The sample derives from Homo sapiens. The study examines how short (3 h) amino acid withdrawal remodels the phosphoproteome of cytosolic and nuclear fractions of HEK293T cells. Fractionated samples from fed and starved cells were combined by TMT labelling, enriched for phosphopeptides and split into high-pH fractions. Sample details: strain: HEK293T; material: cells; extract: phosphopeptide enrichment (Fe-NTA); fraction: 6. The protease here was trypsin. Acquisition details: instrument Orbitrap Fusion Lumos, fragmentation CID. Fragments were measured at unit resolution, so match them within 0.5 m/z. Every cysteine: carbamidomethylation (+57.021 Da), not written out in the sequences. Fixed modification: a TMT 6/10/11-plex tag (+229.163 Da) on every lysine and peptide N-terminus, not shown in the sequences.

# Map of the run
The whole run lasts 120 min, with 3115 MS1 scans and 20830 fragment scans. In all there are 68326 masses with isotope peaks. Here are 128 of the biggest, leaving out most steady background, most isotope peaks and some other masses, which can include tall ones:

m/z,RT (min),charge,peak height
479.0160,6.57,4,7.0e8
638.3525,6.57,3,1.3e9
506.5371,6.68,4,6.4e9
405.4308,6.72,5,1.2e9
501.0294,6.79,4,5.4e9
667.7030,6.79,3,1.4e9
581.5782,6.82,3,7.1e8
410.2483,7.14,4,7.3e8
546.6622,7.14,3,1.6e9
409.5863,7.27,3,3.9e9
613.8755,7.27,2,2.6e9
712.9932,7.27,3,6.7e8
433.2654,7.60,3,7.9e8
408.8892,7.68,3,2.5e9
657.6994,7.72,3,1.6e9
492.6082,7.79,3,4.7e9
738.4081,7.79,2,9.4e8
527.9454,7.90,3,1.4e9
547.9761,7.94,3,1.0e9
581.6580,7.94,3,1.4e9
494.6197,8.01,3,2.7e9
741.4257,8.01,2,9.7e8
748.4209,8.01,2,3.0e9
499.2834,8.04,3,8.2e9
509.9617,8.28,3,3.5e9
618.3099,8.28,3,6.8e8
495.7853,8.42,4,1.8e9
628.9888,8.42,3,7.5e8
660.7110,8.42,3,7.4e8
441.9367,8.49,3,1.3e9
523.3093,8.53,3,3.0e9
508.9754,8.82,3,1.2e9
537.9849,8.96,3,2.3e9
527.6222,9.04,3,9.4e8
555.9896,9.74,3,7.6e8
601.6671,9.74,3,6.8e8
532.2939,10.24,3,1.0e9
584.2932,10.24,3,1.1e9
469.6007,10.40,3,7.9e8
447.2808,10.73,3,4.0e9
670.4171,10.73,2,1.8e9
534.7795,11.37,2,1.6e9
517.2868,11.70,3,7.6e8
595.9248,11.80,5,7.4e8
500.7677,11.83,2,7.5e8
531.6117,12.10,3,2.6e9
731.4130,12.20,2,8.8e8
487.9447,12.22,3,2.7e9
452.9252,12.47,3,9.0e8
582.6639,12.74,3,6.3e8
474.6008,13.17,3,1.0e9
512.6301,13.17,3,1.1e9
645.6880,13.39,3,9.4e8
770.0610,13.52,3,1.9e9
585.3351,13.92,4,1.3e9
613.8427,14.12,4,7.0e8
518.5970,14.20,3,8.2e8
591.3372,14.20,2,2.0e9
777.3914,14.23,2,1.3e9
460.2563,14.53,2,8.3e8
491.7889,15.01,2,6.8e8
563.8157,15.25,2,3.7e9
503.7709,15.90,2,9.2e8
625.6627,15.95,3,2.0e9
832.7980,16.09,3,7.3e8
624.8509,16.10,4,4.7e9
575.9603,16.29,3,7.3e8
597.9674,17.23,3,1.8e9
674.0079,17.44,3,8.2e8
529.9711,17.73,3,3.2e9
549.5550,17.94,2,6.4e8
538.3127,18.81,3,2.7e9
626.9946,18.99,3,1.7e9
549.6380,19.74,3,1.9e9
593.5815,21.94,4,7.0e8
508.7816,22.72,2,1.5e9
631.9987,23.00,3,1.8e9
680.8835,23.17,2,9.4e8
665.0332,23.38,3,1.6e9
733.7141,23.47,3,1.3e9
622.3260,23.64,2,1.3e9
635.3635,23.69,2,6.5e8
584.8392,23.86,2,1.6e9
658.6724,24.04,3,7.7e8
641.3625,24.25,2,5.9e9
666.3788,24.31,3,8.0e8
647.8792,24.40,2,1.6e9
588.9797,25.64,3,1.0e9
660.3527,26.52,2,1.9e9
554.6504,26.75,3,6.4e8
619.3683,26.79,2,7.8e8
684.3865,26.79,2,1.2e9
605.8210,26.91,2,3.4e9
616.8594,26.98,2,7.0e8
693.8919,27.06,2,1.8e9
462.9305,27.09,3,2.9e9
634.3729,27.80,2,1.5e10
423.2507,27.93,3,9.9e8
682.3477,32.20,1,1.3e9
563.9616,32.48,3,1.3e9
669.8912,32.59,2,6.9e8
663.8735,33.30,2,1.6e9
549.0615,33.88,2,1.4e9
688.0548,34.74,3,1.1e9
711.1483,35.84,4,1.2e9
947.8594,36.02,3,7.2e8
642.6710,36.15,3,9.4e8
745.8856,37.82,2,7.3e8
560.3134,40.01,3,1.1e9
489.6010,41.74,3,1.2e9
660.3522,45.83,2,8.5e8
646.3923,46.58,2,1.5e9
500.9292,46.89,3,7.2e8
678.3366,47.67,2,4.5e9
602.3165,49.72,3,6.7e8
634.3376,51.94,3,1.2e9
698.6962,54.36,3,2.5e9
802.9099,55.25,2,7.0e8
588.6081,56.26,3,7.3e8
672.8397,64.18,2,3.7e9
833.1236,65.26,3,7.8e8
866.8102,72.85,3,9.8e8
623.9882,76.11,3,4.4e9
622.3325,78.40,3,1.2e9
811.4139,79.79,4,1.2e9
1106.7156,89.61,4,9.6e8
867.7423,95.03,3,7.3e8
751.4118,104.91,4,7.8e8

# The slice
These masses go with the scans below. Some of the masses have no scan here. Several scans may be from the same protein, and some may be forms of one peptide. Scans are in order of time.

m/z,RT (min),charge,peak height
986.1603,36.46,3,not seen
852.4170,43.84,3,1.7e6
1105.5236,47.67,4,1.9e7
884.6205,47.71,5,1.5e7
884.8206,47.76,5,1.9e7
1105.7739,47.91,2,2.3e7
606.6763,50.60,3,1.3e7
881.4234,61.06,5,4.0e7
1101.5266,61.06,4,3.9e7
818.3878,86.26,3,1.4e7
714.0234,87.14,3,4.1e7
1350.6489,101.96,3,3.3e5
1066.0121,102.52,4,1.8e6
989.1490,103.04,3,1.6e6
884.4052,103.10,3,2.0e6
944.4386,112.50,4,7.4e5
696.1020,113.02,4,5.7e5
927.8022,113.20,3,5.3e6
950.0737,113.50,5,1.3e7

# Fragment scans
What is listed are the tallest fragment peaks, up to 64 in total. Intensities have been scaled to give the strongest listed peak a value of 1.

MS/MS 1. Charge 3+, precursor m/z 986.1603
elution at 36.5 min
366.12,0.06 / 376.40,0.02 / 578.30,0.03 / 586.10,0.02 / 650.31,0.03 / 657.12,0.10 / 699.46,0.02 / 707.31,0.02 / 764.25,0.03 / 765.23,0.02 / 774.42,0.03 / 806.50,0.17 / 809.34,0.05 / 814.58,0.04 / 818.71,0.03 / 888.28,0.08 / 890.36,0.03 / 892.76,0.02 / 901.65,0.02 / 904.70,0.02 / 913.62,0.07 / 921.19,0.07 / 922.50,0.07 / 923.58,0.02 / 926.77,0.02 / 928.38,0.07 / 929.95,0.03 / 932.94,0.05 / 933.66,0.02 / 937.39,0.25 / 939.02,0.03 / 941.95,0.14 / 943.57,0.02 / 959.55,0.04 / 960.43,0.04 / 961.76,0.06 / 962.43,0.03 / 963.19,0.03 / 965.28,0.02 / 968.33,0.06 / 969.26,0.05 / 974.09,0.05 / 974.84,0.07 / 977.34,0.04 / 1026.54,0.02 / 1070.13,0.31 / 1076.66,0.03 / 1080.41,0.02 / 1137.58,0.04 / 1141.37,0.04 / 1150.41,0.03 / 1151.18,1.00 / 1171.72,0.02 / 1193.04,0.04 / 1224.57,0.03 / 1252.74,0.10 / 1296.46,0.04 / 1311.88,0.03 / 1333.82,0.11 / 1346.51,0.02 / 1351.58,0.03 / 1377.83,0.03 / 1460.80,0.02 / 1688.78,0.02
Peptide call: TKS(ph)ENGLEFTSSGSANTETTK
Match confidence: 0.70
Alternatives: T(ph)KSENGLEFTSSGSANTETTK - 0.25
These differ only in where the modification sits.
From: Non-selective voltage-gated ion channel VDAC1 (VDAC1, P21796)
Identified fragments (best match): 376.40 y(1), 586.10 b(7)-98^2, 650.31 b(8)-98^2, 699.46 b(8)^2, 774.42 b(10)-98^2, 922.50 y(6), 923.58 y(6) M+1, 933.66 b(14)-98^2, 939.02 b(13)^2, 1076.66 b(17)-98^2, 1141.37 b(18)-98^2, 1224.57 y(10), 1688.78 y(14)

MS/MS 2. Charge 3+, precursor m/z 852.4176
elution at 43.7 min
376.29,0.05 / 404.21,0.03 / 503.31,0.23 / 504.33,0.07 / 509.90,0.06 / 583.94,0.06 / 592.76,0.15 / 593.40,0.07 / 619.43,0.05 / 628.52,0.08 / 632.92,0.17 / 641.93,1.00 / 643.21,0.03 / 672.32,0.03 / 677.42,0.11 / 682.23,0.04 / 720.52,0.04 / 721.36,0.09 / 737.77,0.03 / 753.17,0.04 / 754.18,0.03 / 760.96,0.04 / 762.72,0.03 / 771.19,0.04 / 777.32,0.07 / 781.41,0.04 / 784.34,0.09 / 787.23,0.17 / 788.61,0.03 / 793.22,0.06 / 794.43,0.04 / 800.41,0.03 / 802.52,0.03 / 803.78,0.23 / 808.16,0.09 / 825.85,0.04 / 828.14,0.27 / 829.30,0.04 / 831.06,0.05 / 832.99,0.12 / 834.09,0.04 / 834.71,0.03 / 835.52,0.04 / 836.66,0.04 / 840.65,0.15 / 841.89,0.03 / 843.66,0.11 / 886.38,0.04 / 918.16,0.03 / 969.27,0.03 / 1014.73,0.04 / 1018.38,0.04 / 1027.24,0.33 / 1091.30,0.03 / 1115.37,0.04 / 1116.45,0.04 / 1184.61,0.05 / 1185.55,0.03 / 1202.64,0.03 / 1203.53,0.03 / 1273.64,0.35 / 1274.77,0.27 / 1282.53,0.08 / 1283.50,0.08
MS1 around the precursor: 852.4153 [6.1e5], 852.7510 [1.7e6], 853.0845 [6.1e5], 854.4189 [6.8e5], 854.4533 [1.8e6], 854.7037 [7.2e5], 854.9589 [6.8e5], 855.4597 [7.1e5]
Peptide call: SSVPPSPSFSAPS(ph)PGSGSEQK
Match confidence: 0.95
From: Transcription factor Maf (MAF, O75444)
Identified fragments: 404.21 b(2), 503.31 b(3), 592.76 y(10)-98^2 or b(10)-18^2, 628.52 y(11)-98^2 or b(11)-18^2, 632.92 y(10)-18^2, 641.93 y(10)^2, 677.42 y(11)^2, 777.32 y(5), 784.34 b(6), 840.65 b(16)-98^2, 886.38 y(15)^2, 1027.24 y(18)^2, 1202.64 b(10), 1273.64 b(11), 1274.77 b(11) M+1, 1282.53 y(10), 1283.50 y(10) M+1

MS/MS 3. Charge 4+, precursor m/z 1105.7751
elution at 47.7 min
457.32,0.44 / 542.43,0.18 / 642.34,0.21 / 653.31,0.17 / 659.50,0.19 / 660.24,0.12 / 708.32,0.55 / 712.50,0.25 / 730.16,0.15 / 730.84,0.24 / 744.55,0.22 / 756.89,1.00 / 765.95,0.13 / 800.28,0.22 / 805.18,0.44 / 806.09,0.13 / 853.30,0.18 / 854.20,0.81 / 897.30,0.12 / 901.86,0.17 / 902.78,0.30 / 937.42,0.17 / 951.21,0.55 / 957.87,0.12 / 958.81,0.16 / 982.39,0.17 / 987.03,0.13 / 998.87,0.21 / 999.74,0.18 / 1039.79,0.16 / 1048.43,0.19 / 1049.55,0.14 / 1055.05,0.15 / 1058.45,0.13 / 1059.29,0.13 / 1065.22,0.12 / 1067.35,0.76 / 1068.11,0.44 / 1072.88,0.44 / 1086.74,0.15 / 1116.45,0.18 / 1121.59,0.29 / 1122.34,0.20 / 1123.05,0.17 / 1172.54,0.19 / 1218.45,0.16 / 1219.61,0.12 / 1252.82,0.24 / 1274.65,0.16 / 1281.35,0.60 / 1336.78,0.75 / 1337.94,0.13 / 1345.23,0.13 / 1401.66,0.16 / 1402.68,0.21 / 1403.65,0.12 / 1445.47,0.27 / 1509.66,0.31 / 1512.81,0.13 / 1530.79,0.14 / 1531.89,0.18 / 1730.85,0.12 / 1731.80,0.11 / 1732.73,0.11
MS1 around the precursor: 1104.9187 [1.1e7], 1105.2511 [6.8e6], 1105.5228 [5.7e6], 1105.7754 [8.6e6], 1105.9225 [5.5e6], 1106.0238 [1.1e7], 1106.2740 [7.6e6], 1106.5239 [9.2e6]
Peptide call: QVPVM(ox)QGTGMQGASIQGGSQPGGFS(ph)PGQNQVTPQDHEK via the M+1 peak
Match confidence: 0.75
Alternatives: QVPVMQGTGM(ox)QGASIQGGSQPGGFS(ph)PGQNQVTPQDHEK via the M+1 peak - 0.05
These differ only in where the modification sits.
From: Cleavage stimulation factor subunit 2 (CSTF2, P33240)
Identified fragments (best match): 457.32 b(2), 542.43 y(7)^2, 642.34 y(3), 653.31 b(4), 800.28 b(5), 854.20 y(13)^2, 897.30 y(23)^3, 937.42 y(14)^2, 982.39 y(6), 1086.74 b(8), 1116.45 y(18)^2, 1252.82 y(21)^2, 1274.65 b(10), 1281.35 y(22)^2, 1345.23 y(23)^2, 1401.66 y(24)^2, 1402.68 b(11), 1403.65 b(11) M+1, 1445.47 y(25)^2, 1509.66 y(27)^2, 1512.81 b(13)-18, 1530.79 b(13), 1730.85 b(15), 1731.80 b(15) M+1

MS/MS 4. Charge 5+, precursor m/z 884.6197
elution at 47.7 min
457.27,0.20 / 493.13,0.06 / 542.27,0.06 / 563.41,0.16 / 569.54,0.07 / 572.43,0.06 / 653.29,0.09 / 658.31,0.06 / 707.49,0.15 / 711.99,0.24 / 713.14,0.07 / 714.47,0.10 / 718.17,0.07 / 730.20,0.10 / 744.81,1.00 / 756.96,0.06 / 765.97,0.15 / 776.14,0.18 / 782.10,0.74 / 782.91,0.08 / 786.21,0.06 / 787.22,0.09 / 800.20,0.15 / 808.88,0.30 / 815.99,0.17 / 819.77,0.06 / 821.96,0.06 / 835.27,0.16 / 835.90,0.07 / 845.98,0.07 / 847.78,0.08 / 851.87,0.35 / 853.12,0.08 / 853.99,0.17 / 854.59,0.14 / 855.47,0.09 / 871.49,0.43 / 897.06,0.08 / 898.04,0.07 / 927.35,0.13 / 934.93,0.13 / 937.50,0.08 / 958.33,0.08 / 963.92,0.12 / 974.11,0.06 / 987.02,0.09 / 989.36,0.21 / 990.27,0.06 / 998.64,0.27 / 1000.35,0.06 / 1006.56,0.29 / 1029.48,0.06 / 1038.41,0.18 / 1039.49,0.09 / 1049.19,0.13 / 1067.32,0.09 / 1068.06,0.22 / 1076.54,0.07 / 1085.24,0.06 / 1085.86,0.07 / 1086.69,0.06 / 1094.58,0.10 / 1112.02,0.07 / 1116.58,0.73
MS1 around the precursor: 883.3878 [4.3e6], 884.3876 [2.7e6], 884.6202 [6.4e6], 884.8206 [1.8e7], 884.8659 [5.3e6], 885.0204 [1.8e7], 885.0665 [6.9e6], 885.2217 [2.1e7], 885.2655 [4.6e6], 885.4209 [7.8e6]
Peptide call: QVPVM(ox)QGTGMQGASIQGGSQPGGFS(ph)PGQNQVTPQDHEK
Match confidence: 0.85
Alternatives: QVPVMQGTGM(ox)QGASIQGGSQPGGFS(ph)PGQNQVTPQDHEK - 0.05; QVPVM(ox)QGTGMQGASIQGGSQPGGFSPGQNQVT(ph)PQDHEK - 0.05
These differ only in where the modification sits.
From: Cleavage stimulation factor subunit 2 (CSTF2, P33240)
Identified fragments (best match): 457.27 b(2), 542.27 y(7)^2, 653.29 b(4), 853.99 y(13)^2, 934.93 y(24)^3, 937.50 y(14)^2, 963.92 y(25)^3, 1094.58 b(20)^2, 1116.58 y(18)^2

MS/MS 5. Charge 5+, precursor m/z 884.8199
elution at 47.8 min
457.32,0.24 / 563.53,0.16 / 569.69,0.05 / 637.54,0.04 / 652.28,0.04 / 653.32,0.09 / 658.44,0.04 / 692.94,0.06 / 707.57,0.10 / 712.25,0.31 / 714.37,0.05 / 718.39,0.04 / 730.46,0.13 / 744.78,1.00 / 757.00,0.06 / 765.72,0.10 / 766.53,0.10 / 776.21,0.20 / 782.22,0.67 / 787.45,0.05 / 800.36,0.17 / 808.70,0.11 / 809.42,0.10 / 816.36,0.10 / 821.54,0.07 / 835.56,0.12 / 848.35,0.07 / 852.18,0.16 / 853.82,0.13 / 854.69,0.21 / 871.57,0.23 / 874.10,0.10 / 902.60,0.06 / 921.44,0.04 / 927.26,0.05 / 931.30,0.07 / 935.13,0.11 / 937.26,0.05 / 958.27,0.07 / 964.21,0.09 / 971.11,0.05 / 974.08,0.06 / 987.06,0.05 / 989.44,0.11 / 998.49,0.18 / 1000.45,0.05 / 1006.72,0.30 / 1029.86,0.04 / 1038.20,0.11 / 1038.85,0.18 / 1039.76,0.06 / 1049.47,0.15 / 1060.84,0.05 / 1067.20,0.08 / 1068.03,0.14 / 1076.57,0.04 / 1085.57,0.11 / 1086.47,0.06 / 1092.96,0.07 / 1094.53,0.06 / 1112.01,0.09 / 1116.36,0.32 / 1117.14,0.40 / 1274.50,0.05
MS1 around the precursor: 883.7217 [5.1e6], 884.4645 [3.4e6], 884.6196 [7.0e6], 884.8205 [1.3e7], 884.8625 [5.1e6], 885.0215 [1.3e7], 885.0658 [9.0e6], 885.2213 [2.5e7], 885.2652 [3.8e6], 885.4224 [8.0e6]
Peptide call: QVPVM(ox)QGTGMQGASIQGGSQPGGFS(ph)PGQNQVTPQDHEK via the M+1 peak
Match confidence: 0.60
Alternatives: QVPVM(ox)QGTGMQGASIQGGSQPGGFSPGQNQVT(ph)PQDHEK via the M+1 peak - 0.15; QVPVMQGTGM(ox)QGASIQGGSQPGGFS(ph)PGQNQVTPQDHEK via the M+1 peak - 0.05
These differ only in where the modification sits.
From: Cleavage stimulation factor subunit 2 (CSTF2, P33240), if the peptide is right
Identified fragments (best match): 457.32 b(2), 653.32 b(4), 800.36 b(5), 835.56 y(21)^3, 854.69 y(22)^3, 935.13 y(24)^3, 1006.72 y(27)^3, 1049.47 y(28)^3, 1068.03 y(17)^2 or y(18)-98^2, 1085.57 b(20)-18^2, 1094.53 b(20)^2, 1112.01 y(30)^3, 1116.36 y(18)^2, 1274.50 b(10)

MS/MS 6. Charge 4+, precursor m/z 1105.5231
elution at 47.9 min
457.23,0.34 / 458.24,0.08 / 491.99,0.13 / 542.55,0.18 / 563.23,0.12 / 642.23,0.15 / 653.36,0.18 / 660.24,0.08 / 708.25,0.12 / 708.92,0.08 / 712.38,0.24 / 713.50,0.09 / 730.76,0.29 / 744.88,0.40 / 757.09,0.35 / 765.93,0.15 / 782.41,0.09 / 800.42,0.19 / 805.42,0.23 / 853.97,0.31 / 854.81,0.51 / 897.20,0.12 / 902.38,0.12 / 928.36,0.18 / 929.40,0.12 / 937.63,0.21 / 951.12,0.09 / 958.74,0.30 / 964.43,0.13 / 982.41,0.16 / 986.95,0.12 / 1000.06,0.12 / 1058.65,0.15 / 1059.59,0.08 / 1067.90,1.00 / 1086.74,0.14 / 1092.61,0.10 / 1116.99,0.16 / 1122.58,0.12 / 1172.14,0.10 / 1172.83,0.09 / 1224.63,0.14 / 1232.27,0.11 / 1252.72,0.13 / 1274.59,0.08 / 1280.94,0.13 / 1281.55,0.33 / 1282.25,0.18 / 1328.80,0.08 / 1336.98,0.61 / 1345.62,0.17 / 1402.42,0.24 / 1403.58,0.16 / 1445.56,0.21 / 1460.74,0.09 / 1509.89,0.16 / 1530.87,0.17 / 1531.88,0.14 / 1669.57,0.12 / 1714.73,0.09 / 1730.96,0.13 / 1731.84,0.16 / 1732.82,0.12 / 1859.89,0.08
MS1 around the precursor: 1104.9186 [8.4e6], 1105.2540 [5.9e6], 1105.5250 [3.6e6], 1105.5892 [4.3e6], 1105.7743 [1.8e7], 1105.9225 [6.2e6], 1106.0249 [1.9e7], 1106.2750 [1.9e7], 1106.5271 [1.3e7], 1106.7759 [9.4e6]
The same neutral mass as scan 4, in a different charge state and at about the same time. Recurring here: scan 4's b(2), b(4), y(7)^2, y(13)^2 and y(14)^2.
Peptide call: QVPVM(ox)QGTGMQGASIQGGSQPGGFS(ph)PGQNQVTPQDHEK
Match confidence: 0.75
Alternatives: QVPVM(ox)QGTGMQGASIQGGS(ph)QPGGFSPGQNQVTPQDHEK - 0.20
These differ only in where the modification sits.
From: Cleavage stimulation factor subunit 2 (CSTF2, P33240)
Identified fragments (best match): 457.23 b(2), 458.24 b(2) M+1, 491.99 y(6)^2, 542.55 y(7)^2, 642.23 y(3), 653.36 b(4), 757.09 y(4), 782.41 b(5)-18, 800.42 b(5), 805.42 y(12)^2, 853.97 y(13)^2, 854.81 y(22)^3, 897.20 y(23)^3, 928.36 b(6), 929.40 b(6) M+1, 937.63 y(14)^2, 958.74 b(17)^2, 964.43 y(6)-18, 982.41 y(6), 1067.90 y(17)^2 or y(18)-98^2, 1232.27 y(22)-98^2, 1252.72 y(21)^2, 1274.59 b(10), 1281.55 y(22)^2, 1445.56 y(25)^2, 1530.87 b(13), 1531.88 b(13) M+1, 1730.96 b(15), 1731.84 b(15) M+1

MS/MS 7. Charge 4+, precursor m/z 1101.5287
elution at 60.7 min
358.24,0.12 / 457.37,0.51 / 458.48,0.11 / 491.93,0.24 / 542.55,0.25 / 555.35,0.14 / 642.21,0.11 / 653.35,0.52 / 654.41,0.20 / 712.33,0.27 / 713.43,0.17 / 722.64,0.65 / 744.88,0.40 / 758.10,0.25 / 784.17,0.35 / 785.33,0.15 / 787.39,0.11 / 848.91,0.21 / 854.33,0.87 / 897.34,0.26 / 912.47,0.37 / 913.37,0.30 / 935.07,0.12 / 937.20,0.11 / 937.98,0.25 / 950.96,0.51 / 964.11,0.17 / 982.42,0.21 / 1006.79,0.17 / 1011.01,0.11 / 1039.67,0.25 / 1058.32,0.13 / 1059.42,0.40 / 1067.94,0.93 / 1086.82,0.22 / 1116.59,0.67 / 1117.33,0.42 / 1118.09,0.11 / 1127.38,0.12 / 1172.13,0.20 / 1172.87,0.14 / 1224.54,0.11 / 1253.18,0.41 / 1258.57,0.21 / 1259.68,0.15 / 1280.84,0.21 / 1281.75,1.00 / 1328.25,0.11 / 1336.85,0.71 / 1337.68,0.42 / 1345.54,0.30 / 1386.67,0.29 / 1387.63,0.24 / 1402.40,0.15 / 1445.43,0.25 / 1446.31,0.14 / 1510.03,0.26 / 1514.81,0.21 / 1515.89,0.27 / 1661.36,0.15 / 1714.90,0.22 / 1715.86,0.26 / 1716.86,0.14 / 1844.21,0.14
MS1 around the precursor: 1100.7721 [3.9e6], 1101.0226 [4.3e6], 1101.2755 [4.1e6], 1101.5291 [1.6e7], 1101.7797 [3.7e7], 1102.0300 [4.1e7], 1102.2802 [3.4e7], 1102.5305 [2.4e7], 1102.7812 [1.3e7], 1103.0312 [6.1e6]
Against scan 4, this peptide measures about 15.98 Da lighter. The peaks in common include scan 4's b(2), b(4), y(18)^2, y(24)^3 and y(25)^3.
Peptide call: QVPVMQGTGMQGASIQGGSQPGGFS(ph)PGQNQVTPQDHEK
Match confidence: 0.85
Alternatives: QVPVMQGTGMQGASIQGGSQPGGFSPGQNQVT(ph)PQDHEK - 0.10
These differ only in where the modification sits.
From: Cleavage stimulation factor subunit 2 (CSTF2, P33240)
Identified fragments (best match): 358.24 b(1) or y(1)-18, 457.37 b(2), 458.48 b(2) M+1, 491.93 y(6)^2, 642.21 y(3), 653.35 b(4), 654.41 b(4) M+1, 787.39 y(19)^3, 854.33 y(22)^3 or y(13)^2, 897.34 y(23)^3, 912.47 b(6), 935.07 y(24)^3, 964.11 y(25)^3, 982.42 y(6), 1006.79 y(27)^3, 1011.01 y(15)^2, 1039.67 y(16)^2, 1067.94 y(17)^2 or y(18)-98^2, 1086.82 b(20)^2 or y(29)-18^3, 1116.59 y(18)^2, 1224.54 y(20)^2, 1258.57 b(10), 1259.68 b(10) M+1, 1280.84 y(22)^2, 1345.54 y(23)^2, 1386.67 b(11), 1387.63 b(11) M+1, 1445.43 y(25)^2, 1514.81 b(13), 1714.90 b(15), 1715.86 b(15) M+1

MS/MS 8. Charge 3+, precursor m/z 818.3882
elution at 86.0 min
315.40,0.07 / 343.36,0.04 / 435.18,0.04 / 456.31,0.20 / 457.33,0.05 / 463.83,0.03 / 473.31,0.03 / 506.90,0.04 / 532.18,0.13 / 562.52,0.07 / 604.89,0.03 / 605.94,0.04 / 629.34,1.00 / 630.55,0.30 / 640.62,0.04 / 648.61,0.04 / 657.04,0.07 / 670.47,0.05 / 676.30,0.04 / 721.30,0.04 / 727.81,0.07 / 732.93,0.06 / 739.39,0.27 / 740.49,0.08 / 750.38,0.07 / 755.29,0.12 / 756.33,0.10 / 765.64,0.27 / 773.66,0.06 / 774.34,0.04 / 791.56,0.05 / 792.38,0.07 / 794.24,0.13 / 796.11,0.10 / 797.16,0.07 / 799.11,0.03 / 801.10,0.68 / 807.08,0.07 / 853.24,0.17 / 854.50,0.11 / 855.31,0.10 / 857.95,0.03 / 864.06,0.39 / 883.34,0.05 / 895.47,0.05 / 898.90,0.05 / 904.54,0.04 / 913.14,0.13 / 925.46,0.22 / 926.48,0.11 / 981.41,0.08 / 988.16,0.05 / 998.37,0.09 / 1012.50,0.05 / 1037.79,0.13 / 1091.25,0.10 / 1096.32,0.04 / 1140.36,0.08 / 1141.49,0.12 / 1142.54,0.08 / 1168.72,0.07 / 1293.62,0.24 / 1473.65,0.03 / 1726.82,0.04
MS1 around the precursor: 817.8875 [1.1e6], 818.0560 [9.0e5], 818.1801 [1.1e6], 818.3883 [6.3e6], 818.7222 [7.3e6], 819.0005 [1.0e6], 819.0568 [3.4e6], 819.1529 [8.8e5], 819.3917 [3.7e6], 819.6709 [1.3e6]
Peptide call: LLPSVWSESEDGAGS(ph)PPPYR
Match confidence: 0.98
From: Isoform 4 of Methyl-CpG-binding domain protein 1 (MBD1, Q9UIS9-4) (or a close relative)
Identified fragments: 435.18 y(3), 456.31 b(2), 457.33 b(2) M+1, 532.18 y(4), 629.34 y(5), 670.47 b(10)-18^2, 727.81 b(11)-18^2, 739.39 b(5), 740.49 b(5) M+1, 755.29 y(7)-98, 765.64 b(12)^2, 796.11 y(6), 801.10 b(13)^2, 853.24 y(7), 857.95 y(15)^2, 864.06 b(15)-98^2, 883.34 y(9)-98, 913.14 b(15)^2, 925.46 b(6), 926.48 b(6) M+1, 981.41 y(9), 998.37 y(10)-98, 1012.50 b(7), 1091.25 b(19)-98^2, 1096.32 y(10), 1140.36 b(19)^2, 1141.49 b(8), 1142.54 b(8) M+1, 1726.82 b(15)-98

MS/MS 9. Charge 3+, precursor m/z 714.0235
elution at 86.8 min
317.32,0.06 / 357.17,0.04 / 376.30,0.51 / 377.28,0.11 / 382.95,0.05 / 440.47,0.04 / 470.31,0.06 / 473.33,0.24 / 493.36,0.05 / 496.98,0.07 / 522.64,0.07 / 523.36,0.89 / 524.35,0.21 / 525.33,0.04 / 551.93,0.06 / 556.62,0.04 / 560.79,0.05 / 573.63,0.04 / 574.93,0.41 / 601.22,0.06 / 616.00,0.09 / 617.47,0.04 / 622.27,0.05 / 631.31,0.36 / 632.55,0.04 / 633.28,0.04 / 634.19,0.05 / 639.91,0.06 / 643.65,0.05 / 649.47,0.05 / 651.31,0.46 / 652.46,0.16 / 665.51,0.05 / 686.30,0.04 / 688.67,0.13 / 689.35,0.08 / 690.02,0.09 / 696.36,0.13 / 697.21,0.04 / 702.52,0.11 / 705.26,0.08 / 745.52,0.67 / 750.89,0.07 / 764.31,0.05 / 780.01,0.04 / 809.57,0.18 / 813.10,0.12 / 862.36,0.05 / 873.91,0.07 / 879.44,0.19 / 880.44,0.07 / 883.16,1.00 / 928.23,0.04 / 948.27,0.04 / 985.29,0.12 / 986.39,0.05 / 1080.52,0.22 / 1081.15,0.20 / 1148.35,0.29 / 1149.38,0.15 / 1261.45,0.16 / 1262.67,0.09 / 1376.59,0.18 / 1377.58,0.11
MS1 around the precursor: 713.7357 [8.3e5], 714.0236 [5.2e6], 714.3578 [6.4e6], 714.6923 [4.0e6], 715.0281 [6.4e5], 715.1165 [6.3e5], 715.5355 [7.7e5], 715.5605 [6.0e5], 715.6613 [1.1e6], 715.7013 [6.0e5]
Peptide call: LSS(ph)TDDGYIDLQFK
Match confidence: 0.40
Alternatives: LS(ph)STDDGYIDLQFK - 0.40; LSST(ph)DDGYIDLQFK - 0.15
These differ only in where the modification sits.
From: Transmembrane protein 230 (TMEM230, Q96A57)
Identified fragments (best match): 376.30 y(1), 377.28 y(1) M+1, 493.36 b(7)^2, 523.36 y(2), 524.35 y(2) M+1, 574.93 b(8)^2, 622.27 b(9)-18^2, 631.31 b(9)^2, 633.28 y(3)-18, 634.19 y(3)-17, 639.91 b(10)-98^2, 651.31 y(3), 652.46 y(3) M+1, 688.67 b(10)^2, 696.36 b(11)-98^2, 745.52 b(11)^2, 764.31 y(4), 809.57 b(12)^2, 862.36 y(5)-17, 873.91 b(13)-18^2, 879.44 y(5), 880.44 y(5) M+1, 883.16 b(13)^2, 928.23 b(6), 985.29 b(7), 986.39 b(7) M+1, 1148.35 b(8), 1149.38 b(8) M+1, 1261.45 b(9), 1376.59 b(10), 1377.58 b(10) M+1

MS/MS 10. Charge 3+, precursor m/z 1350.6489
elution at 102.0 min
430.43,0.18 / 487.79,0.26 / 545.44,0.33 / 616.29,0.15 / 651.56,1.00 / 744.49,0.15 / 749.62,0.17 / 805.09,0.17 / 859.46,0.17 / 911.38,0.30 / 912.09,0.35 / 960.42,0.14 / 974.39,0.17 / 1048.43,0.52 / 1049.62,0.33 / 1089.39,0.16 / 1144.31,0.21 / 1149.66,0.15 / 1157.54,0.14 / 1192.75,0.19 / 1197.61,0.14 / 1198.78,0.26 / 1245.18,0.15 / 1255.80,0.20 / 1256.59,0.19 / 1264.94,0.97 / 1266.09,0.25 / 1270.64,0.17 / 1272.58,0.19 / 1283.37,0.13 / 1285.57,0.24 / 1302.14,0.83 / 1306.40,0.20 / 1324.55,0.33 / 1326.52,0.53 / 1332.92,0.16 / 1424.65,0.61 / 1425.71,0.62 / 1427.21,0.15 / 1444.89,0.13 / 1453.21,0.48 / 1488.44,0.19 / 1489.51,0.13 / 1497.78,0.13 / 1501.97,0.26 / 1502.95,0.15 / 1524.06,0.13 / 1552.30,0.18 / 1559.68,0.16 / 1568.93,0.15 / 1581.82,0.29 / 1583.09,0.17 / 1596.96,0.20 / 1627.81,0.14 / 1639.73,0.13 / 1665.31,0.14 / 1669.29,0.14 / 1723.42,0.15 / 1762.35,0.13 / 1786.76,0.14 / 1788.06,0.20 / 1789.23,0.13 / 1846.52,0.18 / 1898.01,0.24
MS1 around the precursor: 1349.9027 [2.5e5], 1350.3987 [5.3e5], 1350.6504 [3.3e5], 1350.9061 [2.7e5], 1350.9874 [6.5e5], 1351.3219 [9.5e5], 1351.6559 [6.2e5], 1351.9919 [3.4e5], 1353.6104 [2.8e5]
Peptide call: ISGEFGLDNFDSQFTNEPVQLT(ph)PDDDDIVRK
Match confidence: 0.99
From: Protein kinase C iota type (PRKCI, P41743)
Identified fragments: 430.43 b(2), 545.44 y(7)^2, 744.49 y(4), 749.62 y(11)-98^2 or y(17)-18^3, 1048.43 b(8), 1049.62 b(8) M+1, 1157.54 y(18)-98^2, 1264.94 y(20)-98^2, 1302.14 y(9), 1326.52 b(22)-98^2, 1424.65 b(11), 1425.71 b(11) M+1, 1444.89 y(22)^2, 1453.21 y(23)-98^2, 1501.97 y(23)^2, 1559.68 y(24)^2, 1669.29 y(27)-98^2

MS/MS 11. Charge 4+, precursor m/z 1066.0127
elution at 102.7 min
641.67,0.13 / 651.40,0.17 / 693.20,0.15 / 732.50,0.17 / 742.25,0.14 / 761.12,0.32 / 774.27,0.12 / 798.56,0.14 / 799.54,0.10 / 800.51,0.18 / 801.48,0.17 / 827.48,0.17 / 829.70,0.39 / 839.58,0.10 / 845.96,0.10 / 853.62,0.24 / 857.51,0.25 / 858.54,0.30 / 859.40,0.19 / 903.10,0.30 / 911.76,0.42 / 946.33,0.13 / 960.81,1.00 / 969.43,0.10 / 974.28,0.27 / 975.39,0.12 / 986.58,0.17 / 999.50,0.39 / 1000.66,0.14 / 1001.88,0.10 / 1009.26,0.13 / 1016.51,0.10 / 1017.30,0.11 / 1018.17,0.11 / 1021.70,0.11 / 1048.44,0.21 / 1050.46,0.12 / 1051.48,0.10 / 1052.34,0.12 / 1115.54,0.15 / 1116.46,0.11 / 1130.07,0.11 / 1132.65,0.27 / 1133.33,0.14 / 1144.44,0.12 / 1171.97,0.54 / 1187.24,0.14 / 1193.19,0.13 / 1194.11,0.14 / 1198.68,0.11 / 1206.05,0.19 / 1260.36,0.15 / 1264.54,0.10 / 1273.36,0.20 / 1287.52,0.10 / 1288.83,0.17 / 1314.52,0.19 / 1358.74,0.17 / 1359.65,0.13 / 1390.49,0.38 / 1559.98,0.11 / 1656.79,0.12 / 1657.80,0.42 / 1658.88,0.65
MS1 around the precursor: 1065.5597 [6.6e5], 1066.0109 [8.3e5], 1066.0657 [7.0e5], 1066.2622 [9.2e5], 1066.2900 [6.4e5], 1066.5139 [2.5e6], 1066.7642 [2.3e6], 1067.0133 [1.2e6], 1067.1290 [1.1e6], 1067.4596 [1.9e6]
Peptide call: PNISGEFGLDNFDSQFTNEPVQLT(ph)PDDDDIVRK
Match confidence: 0.90
From: Protein kinase C iota type (PRKCI, P41743)
Identified fragments: 651.40 y(9)^2, 827.48 b(6), 911.76 y(13)^2 or y(14)-98^2, 960.81 y(14)^2, 974.28 b(7) or y(6), 999.50 b(16)^2, 1132.65 y(17)^2, 1144.44 b(9), 1171.97 b(19)^2, 1206.05 y(18)^2, 1264.54 y(20)-98^2, 1390.49 b(23)^2

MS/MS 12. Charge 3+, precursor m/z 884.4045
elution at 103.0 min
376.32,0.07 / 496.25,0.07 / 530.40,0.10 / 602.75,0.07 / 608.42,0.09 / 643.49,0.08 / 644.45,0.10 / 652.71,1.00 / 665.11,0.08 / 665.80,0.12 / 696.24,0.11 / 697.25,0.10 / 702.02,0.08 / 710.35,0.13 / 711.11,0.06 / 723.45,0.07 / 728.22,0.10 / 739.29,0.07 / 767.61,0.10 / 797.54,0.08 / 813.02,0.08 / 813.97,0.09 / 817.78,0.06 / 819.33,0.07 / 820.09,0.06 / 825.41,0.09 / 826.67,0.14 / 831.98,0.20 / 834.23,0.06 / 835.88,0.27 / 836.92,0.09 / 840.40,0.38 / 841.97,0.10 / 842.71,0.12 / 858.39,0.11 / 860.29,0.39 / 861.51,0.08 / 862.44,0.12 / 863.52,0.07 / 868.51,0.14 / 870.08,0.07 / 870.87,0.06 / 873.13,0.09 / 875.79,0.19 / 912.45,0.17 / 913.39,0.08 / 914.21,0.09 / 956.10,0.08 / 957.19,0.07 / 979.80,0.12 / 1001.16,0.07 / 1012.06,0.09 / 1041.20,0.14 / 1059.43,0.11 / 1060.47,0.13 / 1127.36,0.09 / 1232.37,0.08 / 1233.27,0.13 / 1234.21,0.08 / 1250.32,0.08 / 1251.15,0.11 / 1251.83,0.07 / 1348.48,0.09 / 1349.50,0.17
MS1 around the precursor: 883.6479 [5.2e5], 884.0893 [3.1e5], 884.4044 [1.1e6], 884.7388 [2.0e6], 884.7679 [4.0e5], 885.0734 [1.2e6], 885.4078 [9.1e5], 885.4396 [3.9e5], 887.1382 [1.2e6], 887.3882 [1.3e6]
Peptide call: MLNS(ph)SFEDDPFFSESILAHR
Match confidence: 0.60
Alternatives: MLNSS(ph)FEDDPFFSESILAHR - 0.40
These differ only in where the modification sits.
From: Myeloid leukemia factor 1 (MLF1, P58340)
Identified fragments (best match): 496.25 y(4), 530.40 y(9)^2, 652.71 y(11)^2, 696.24 y(6), 710.35 y(12)^2, 723.45 b(10)^2, 767.61 y(13)^2, 825.41 y(7), 831.98 y(14)^2, 912.45 y(8), 913.39 y(8) M+1, 914.21 b(13)^2, 1059.43 y(9), 1233.27 b(8), 1234.21 b(8) M+1, 1250.32 b(9)-98, 1348.48 b(9)

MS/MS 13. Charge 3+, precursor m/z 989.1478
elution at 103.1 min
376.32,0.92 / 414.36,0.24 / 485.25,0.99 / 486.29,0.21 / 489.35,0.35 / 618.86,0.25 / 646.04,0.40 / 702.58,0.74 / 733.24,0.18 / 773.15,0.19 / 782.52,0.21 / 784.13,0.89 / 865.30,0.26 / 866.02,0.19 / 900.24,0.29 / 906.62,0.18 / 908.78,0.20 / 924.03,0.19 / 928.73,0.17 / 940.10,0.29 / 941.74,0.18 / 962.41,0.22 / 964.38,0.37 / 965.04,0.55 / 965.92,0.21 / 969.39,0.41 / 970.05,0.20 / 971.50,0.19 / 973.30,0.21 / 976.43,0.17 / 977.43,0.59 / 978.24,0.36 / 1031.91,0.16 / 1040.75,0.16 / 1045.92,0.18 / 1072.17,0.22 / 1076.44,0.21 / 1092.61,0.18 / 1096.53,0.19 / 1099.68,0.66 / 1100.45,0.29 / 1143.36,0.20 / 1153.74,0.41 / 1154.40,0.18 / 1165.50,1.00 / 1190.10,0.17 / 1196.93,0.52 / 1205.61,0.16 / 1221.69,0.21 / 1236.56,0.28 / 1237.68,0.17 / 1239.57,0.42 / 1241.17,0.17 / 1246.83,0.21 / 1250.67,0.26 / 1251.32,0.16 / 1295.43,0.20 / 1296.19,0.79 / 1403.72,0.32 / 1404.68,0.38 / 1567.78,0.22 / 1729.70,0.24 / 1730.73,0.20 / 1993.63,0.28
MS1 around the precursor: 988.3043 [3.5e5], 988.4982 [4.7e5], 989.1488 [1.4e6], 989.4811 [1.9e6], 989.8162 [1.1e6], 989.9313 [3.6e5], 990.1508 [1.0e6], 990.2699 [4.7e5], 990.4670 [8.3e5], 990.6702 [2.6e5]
Peptide call: ALAPS(ph)PPAEFIYYCVDEDELK
Match confidence: 0.99
From: Isoform 4 of Methyl-CpG-binding domain protein 1 (MBD1, Q9UIS9-4) (or a close relative)
Identified fragments: 376.32 y(1), 414.36 b(2), 485.25 b(3), 486.29 b(3) M+1, 489.35 y(2), 618.86 y(8)^2, 646.04 b(10)^2, 702.58 b(11)^2, 784.13 b(12)^2, 865.30 b(13)^2, 976.43 y(13)^2, 977.43 y(6), 978.24 y(6) M+1, 1076.44 y(7), 1165.50 b(18)-18^2, 1190.10 b(19)-98^2, 1236.56 y(8), 1237.68 y(8) M+1, 1241.17 y(18)^2, 1246.83 b(20)-98^2, 1295.43 b(20)^2, 1403.72 b(11), 1729.70 b(13), 1730.73 b(13) M+1

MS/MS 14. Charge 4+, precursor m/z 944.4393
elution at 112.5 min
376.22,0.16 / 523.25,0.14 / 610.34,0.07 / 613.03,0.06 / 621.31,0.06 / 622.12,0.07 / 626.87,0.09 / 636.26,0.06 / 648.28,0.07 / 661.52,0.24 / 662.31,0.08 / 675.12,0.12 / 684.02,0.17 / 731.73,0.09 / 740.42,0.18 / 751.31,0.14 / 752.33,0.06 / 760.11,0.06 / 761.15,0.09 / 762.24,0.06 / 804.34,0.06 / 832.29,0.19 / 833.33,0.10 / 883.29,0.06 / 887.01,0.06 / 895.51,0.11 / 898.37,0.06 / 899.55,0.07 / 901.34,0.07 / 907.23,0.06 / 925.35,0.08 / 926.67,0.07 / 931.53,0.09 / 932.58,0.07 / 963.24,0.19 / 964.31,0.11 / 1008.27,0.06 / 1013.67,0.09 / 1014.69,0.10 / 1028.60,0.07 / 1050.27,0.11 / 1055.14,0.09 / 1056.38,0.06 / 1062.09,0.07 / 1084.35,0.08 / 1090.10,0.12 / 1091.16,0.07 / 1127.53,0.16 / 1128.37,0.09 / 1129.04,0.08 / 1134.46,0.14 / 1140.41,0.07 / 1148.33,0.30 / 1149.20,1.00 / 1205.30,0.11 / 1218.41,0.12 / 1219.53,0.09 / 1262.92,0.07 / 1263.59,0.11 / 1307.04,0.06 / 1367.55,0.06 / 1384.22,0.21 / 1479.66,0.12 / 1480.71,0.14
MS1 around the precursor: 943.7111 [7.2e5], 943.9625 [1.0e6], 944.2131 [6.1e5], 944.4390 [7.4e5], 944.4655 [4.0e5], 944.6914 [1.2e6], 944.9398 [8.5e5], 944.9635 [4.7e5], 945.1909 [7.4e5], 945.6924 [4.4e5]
Peptide call: MASELAMSNSDLPTS(ph)PLAMEYVNDFDLM(ox)K
Match confidence: 0.85
Alternatives: MASELAMSNSDLPT(ph)SPLAMEYVNDFDLM(ox)K - 0.10
These differ only in where the modification sits.
From: Transcription factor Maf (MAF, O75444)
Identified fragments (best match): 376.22 y(1), 523.25 y(2), 636.26 y(3), 648.28 b(4), 740.42 b(12)^2, 751.31 y(4), 752.33 y(4) M+1, 804.34 a(6), 832.29 b(6), 833.33 b(6) M+1, 898.37 y(5), 1014.69 b(18)-98^2, 1127.53 y(7), 1128.37 y(7) M+1, 1129.04 b(19)^2, 1148.33 y(17)^2, 1205.30 y(18)^2, 1479.66 b(12)

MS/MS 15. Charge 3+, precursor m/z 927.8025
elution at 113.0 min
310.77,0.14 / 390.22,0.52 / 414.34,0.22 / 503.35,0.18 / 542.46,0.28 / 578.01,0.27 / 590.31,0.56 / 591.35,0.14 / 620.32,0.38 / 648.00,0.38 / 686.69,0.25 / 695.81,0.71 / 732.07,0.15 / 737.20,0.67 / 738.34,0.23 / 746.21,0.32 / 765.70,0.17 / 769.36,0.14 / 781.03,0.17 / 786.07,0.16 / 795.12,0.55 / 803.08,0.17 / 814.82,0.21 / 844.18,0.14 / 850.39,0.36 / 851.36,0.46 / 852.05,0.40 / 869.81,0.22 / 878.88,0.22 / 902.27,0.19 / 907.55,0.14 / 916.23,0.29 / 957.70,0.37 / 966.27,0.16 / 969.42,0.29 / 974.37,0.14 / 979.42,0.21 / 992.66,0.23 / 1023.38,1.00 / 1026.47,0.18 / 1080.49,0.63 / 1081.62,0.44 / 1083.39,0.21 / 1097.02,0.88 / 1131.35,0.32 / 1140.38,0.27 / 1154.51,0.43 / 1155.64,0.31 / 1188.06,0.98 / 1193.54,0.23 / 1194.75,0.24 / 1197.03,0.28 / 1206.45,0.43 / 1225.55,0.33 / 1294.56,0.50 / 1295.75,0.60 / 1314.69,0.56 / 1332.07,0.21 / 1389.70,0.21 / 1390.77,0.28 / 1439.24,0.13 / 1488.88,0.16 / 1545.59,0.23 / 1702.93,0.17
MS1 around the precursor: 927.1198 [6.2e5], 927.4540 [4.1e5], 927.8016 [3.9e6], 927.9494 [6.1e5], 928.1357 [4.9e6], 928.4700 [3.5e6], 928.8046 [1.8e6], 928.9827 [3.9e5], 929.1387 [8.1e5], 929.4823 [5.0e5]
Peptide call: LAPEEEAGGAGT(ph)PVITEIFSLGGTR
Match confidence: 0.99
From: Isoform 4 of Methyl-CpG-binding domain protein 1 (MBD1, Q9UIS9-4) (or a close relative)
Identified fragments: 390.22 y(4), 414.34 b(2), 503.35 y(5), 542.46 b(9)^2, 590.31 y(6), 591.35 y(6) M+1, 648.00 b(12)-98^2, 695.81 y(13)^2, 737.20 y(7), 738.34 y(7) M+1, 769.36 b(5), 786.07 y(14)^2 or b(14)-18^2, 795.12 b(14)^2, 814.82 y(15)^2, 850.39 y(8), 851.36 b(15)^2, 878.88 y(17)^2, 902.27 b(16)^2, 966.27 b(17)^2, 969.42 b(7), 974.37 b(18)-98^2, 979.42 y(9), 1023.38 b(18)^2, 1026.47 b(8), 1080.49 y(10), 1081.62 y(10) M+1, 1083.39 b(9), 1097.02 b(19)^2, 1140.38 b(20)^2, 1154.51 b(10), 1155.64 b(10) M+1, 1193.54 y(11), 1197.03 b(21)^2, 1225.55 b(22)^2, 1294.56 b(12)-98, 1389.70 y(13)

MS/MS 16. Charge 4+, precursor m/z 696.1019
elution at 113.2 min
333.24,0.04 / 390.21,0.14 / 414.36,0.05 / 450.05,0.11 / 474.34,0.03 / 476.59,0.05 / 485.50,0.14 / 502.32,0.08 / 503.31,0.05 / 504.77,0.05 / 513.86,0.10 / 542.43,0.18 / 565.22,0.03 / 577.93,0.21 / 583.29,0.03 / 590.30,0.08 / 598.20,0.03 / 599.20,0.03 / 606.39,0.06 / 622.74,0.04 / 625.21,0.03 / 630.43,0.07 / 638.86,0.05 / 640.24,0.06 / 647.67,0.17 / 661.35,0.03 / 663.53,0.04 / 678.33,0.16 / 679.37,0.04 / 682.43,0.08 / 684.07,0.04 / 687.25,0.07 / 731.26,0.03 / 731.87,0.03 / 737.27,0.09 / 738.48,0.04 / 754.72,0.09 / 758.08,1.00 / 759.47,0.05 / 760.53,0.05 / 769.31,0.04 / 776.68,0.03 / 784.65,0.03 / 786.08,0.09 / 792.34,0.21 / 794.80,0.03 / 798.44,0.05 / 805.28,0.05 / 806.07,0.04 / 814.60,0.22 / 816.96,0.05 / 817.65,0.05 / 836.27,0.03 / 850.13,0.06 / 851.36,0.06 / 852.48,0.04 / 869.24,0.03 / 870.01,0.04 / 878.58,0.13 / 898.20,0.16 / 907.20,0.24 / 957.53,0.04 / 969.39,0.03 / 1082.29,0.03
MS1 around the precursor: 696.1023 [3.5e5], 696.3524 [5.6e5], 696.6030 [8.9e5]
Same neutral mass as scan 15, at another charge and at about the same time. Recurring here: that scan's b(5), b(7), b(9)^2, y(4), y(6), y(7), y(15)^2 and y(17)^2.
Peptide call: LAPEEEAGGAGT(ph)PVITEIFSLGGTR
Match confidence: 0.90
Alternatives: LAPEEEAGGAGTPVIT(ph)EIFSLGGTR - 0.10
These differ only in where the modification sits.
From: Isoform 4 of Methyl-CpG-binding domain protein 1 (MBD1, Q9UIS9-4) (or a close relative)
Identified fragments (best match): 390.21 y(4), 513.86 b(8)^2, 542.43 b(9)^2, 577.93 b(10)^2, 590.30 y(6), 640.24 b(4), 647.67 b(12)-98^2, 737.27 y(7), 769.31 b(5), 786.08 y(14)^2 or b(14)-18^2, 814.60 y(15)^2, 878.58 y(17)^2, 898.20 b(6) or y(18)-18^2, 907.20 y(18)^2, 969.39 b(7)

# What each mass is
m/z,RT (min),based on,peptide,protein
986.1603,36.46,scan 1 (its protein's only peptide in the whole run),TKS(ph)ENGLEFTSSGSANTETTK (site uncertain),VDAC1 (rests on one peptide)
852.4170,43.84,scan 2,SSVPPSPSFSAPS(ph)PGSGSEQK,MAF
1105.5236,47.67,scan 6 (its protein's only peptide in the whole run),QVPVM(ox)QGTGMQGASIQGGSQPGGFS(ph)PGQNQVTPQDHEK (site uncertain),CSTF2 (rests on one peptide)
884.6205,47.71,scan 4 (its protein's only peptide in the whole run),QVPVM(ox)QGTGMQGASIQGGSQPGGFS(ph)PGQNQVTPQDHEK (site uncertain),CSTF2 (rests on one peptide)
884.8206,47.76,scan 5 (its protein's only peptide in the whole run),QVPVM(ox)QGTGMQGASIQGGSQPGGFS(ph)PGQNQVTPQDHEK via the M+1 peak (uncertain),"CSTF2, if the peptide is right (rests on one peptide)"
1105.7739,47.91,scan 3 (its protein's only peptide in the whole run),QVPVM(ox)QGTGMQGASIQGGSQPGGFS(ph)PGQNQVTPQDHEK via the M+1 peak (site uncertain),CSTF2 (rests on one peptide)
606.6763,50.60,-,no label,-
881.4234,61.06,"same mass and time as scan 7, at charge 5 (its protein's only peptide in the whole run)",QVPVMQGTGMQGASIQGGSQPGGFS(ph)PGQNQVTPQDHEK (site uncertain),CSTF2 (rests on one peptide)
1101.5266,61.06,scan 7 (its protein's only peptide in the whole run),QVPVMQGTGMQGASIQGGSQPGGFS(ph)PGQNQVTPQDHEK (site uncertain),CSTF2 (rests on one peptide)
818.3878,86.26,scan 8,LLPSVWSESEDGAGS(ph)PPPYR,MBD1 (or a close relative)
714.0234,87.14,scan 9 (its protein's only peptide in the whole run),LSS(ph)TDDGYIDLQFK (site uncertain),TMEM230 (rests on one peptide)
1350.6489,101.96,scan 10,ISGEFGLDNFDSQFTNEPVQLT(ph)PDDDDIVRK,PRKCI
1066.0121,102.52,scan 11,PNISGEFGLDNFDSQFTNEPVQLT(ph)PDDDDIVRK,PRKCI
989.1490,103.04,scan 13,ALAPS(ph)PPAEFIYYCVDEDELK,MBD1 (or a close relative)
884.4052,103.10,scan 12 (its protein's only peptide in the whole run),MLNS(ph)SFEDDPFFSESILAHR (site uncertain),MLF1 (rests on one peptide)
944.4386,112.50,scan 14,MASELAMSNSDLPTS(ph)PLAMEYVNDFDLM(ox)K (site uncertain),MAF
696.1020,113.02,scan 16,LAPEEEAGGAGT(ph)PVITEIFSLGGTR (site uncertain),MBD1 (or a close relative)
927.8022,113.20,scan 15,LAPEEEAGGAGT(ph)PVITEIFSLGGTR,MBD1 (or a close relative)
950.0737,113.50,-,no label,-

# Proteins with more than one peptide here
- Scans 2 and 14: 2 peptides of Transcription factor Maf (MAF, O75444). These scans cover residues 1-29 and 65-85 of its 373 residues.
- Scans 8, 13, 15 and 16: 3 peptides of Isoform 4 of Methyl-CpG-binding domain protein 1 (MBD1, Q9UIS9-4). These scans cover residues 307-327, 329-348 and 457-481 of its 503 residues. Each could also come from a close relative.
- Scans 10 and 11: 2 peptides of Protein kinase C iota type (PRKCI, P41743). These scans cover residues 541-573 of its 596 residues.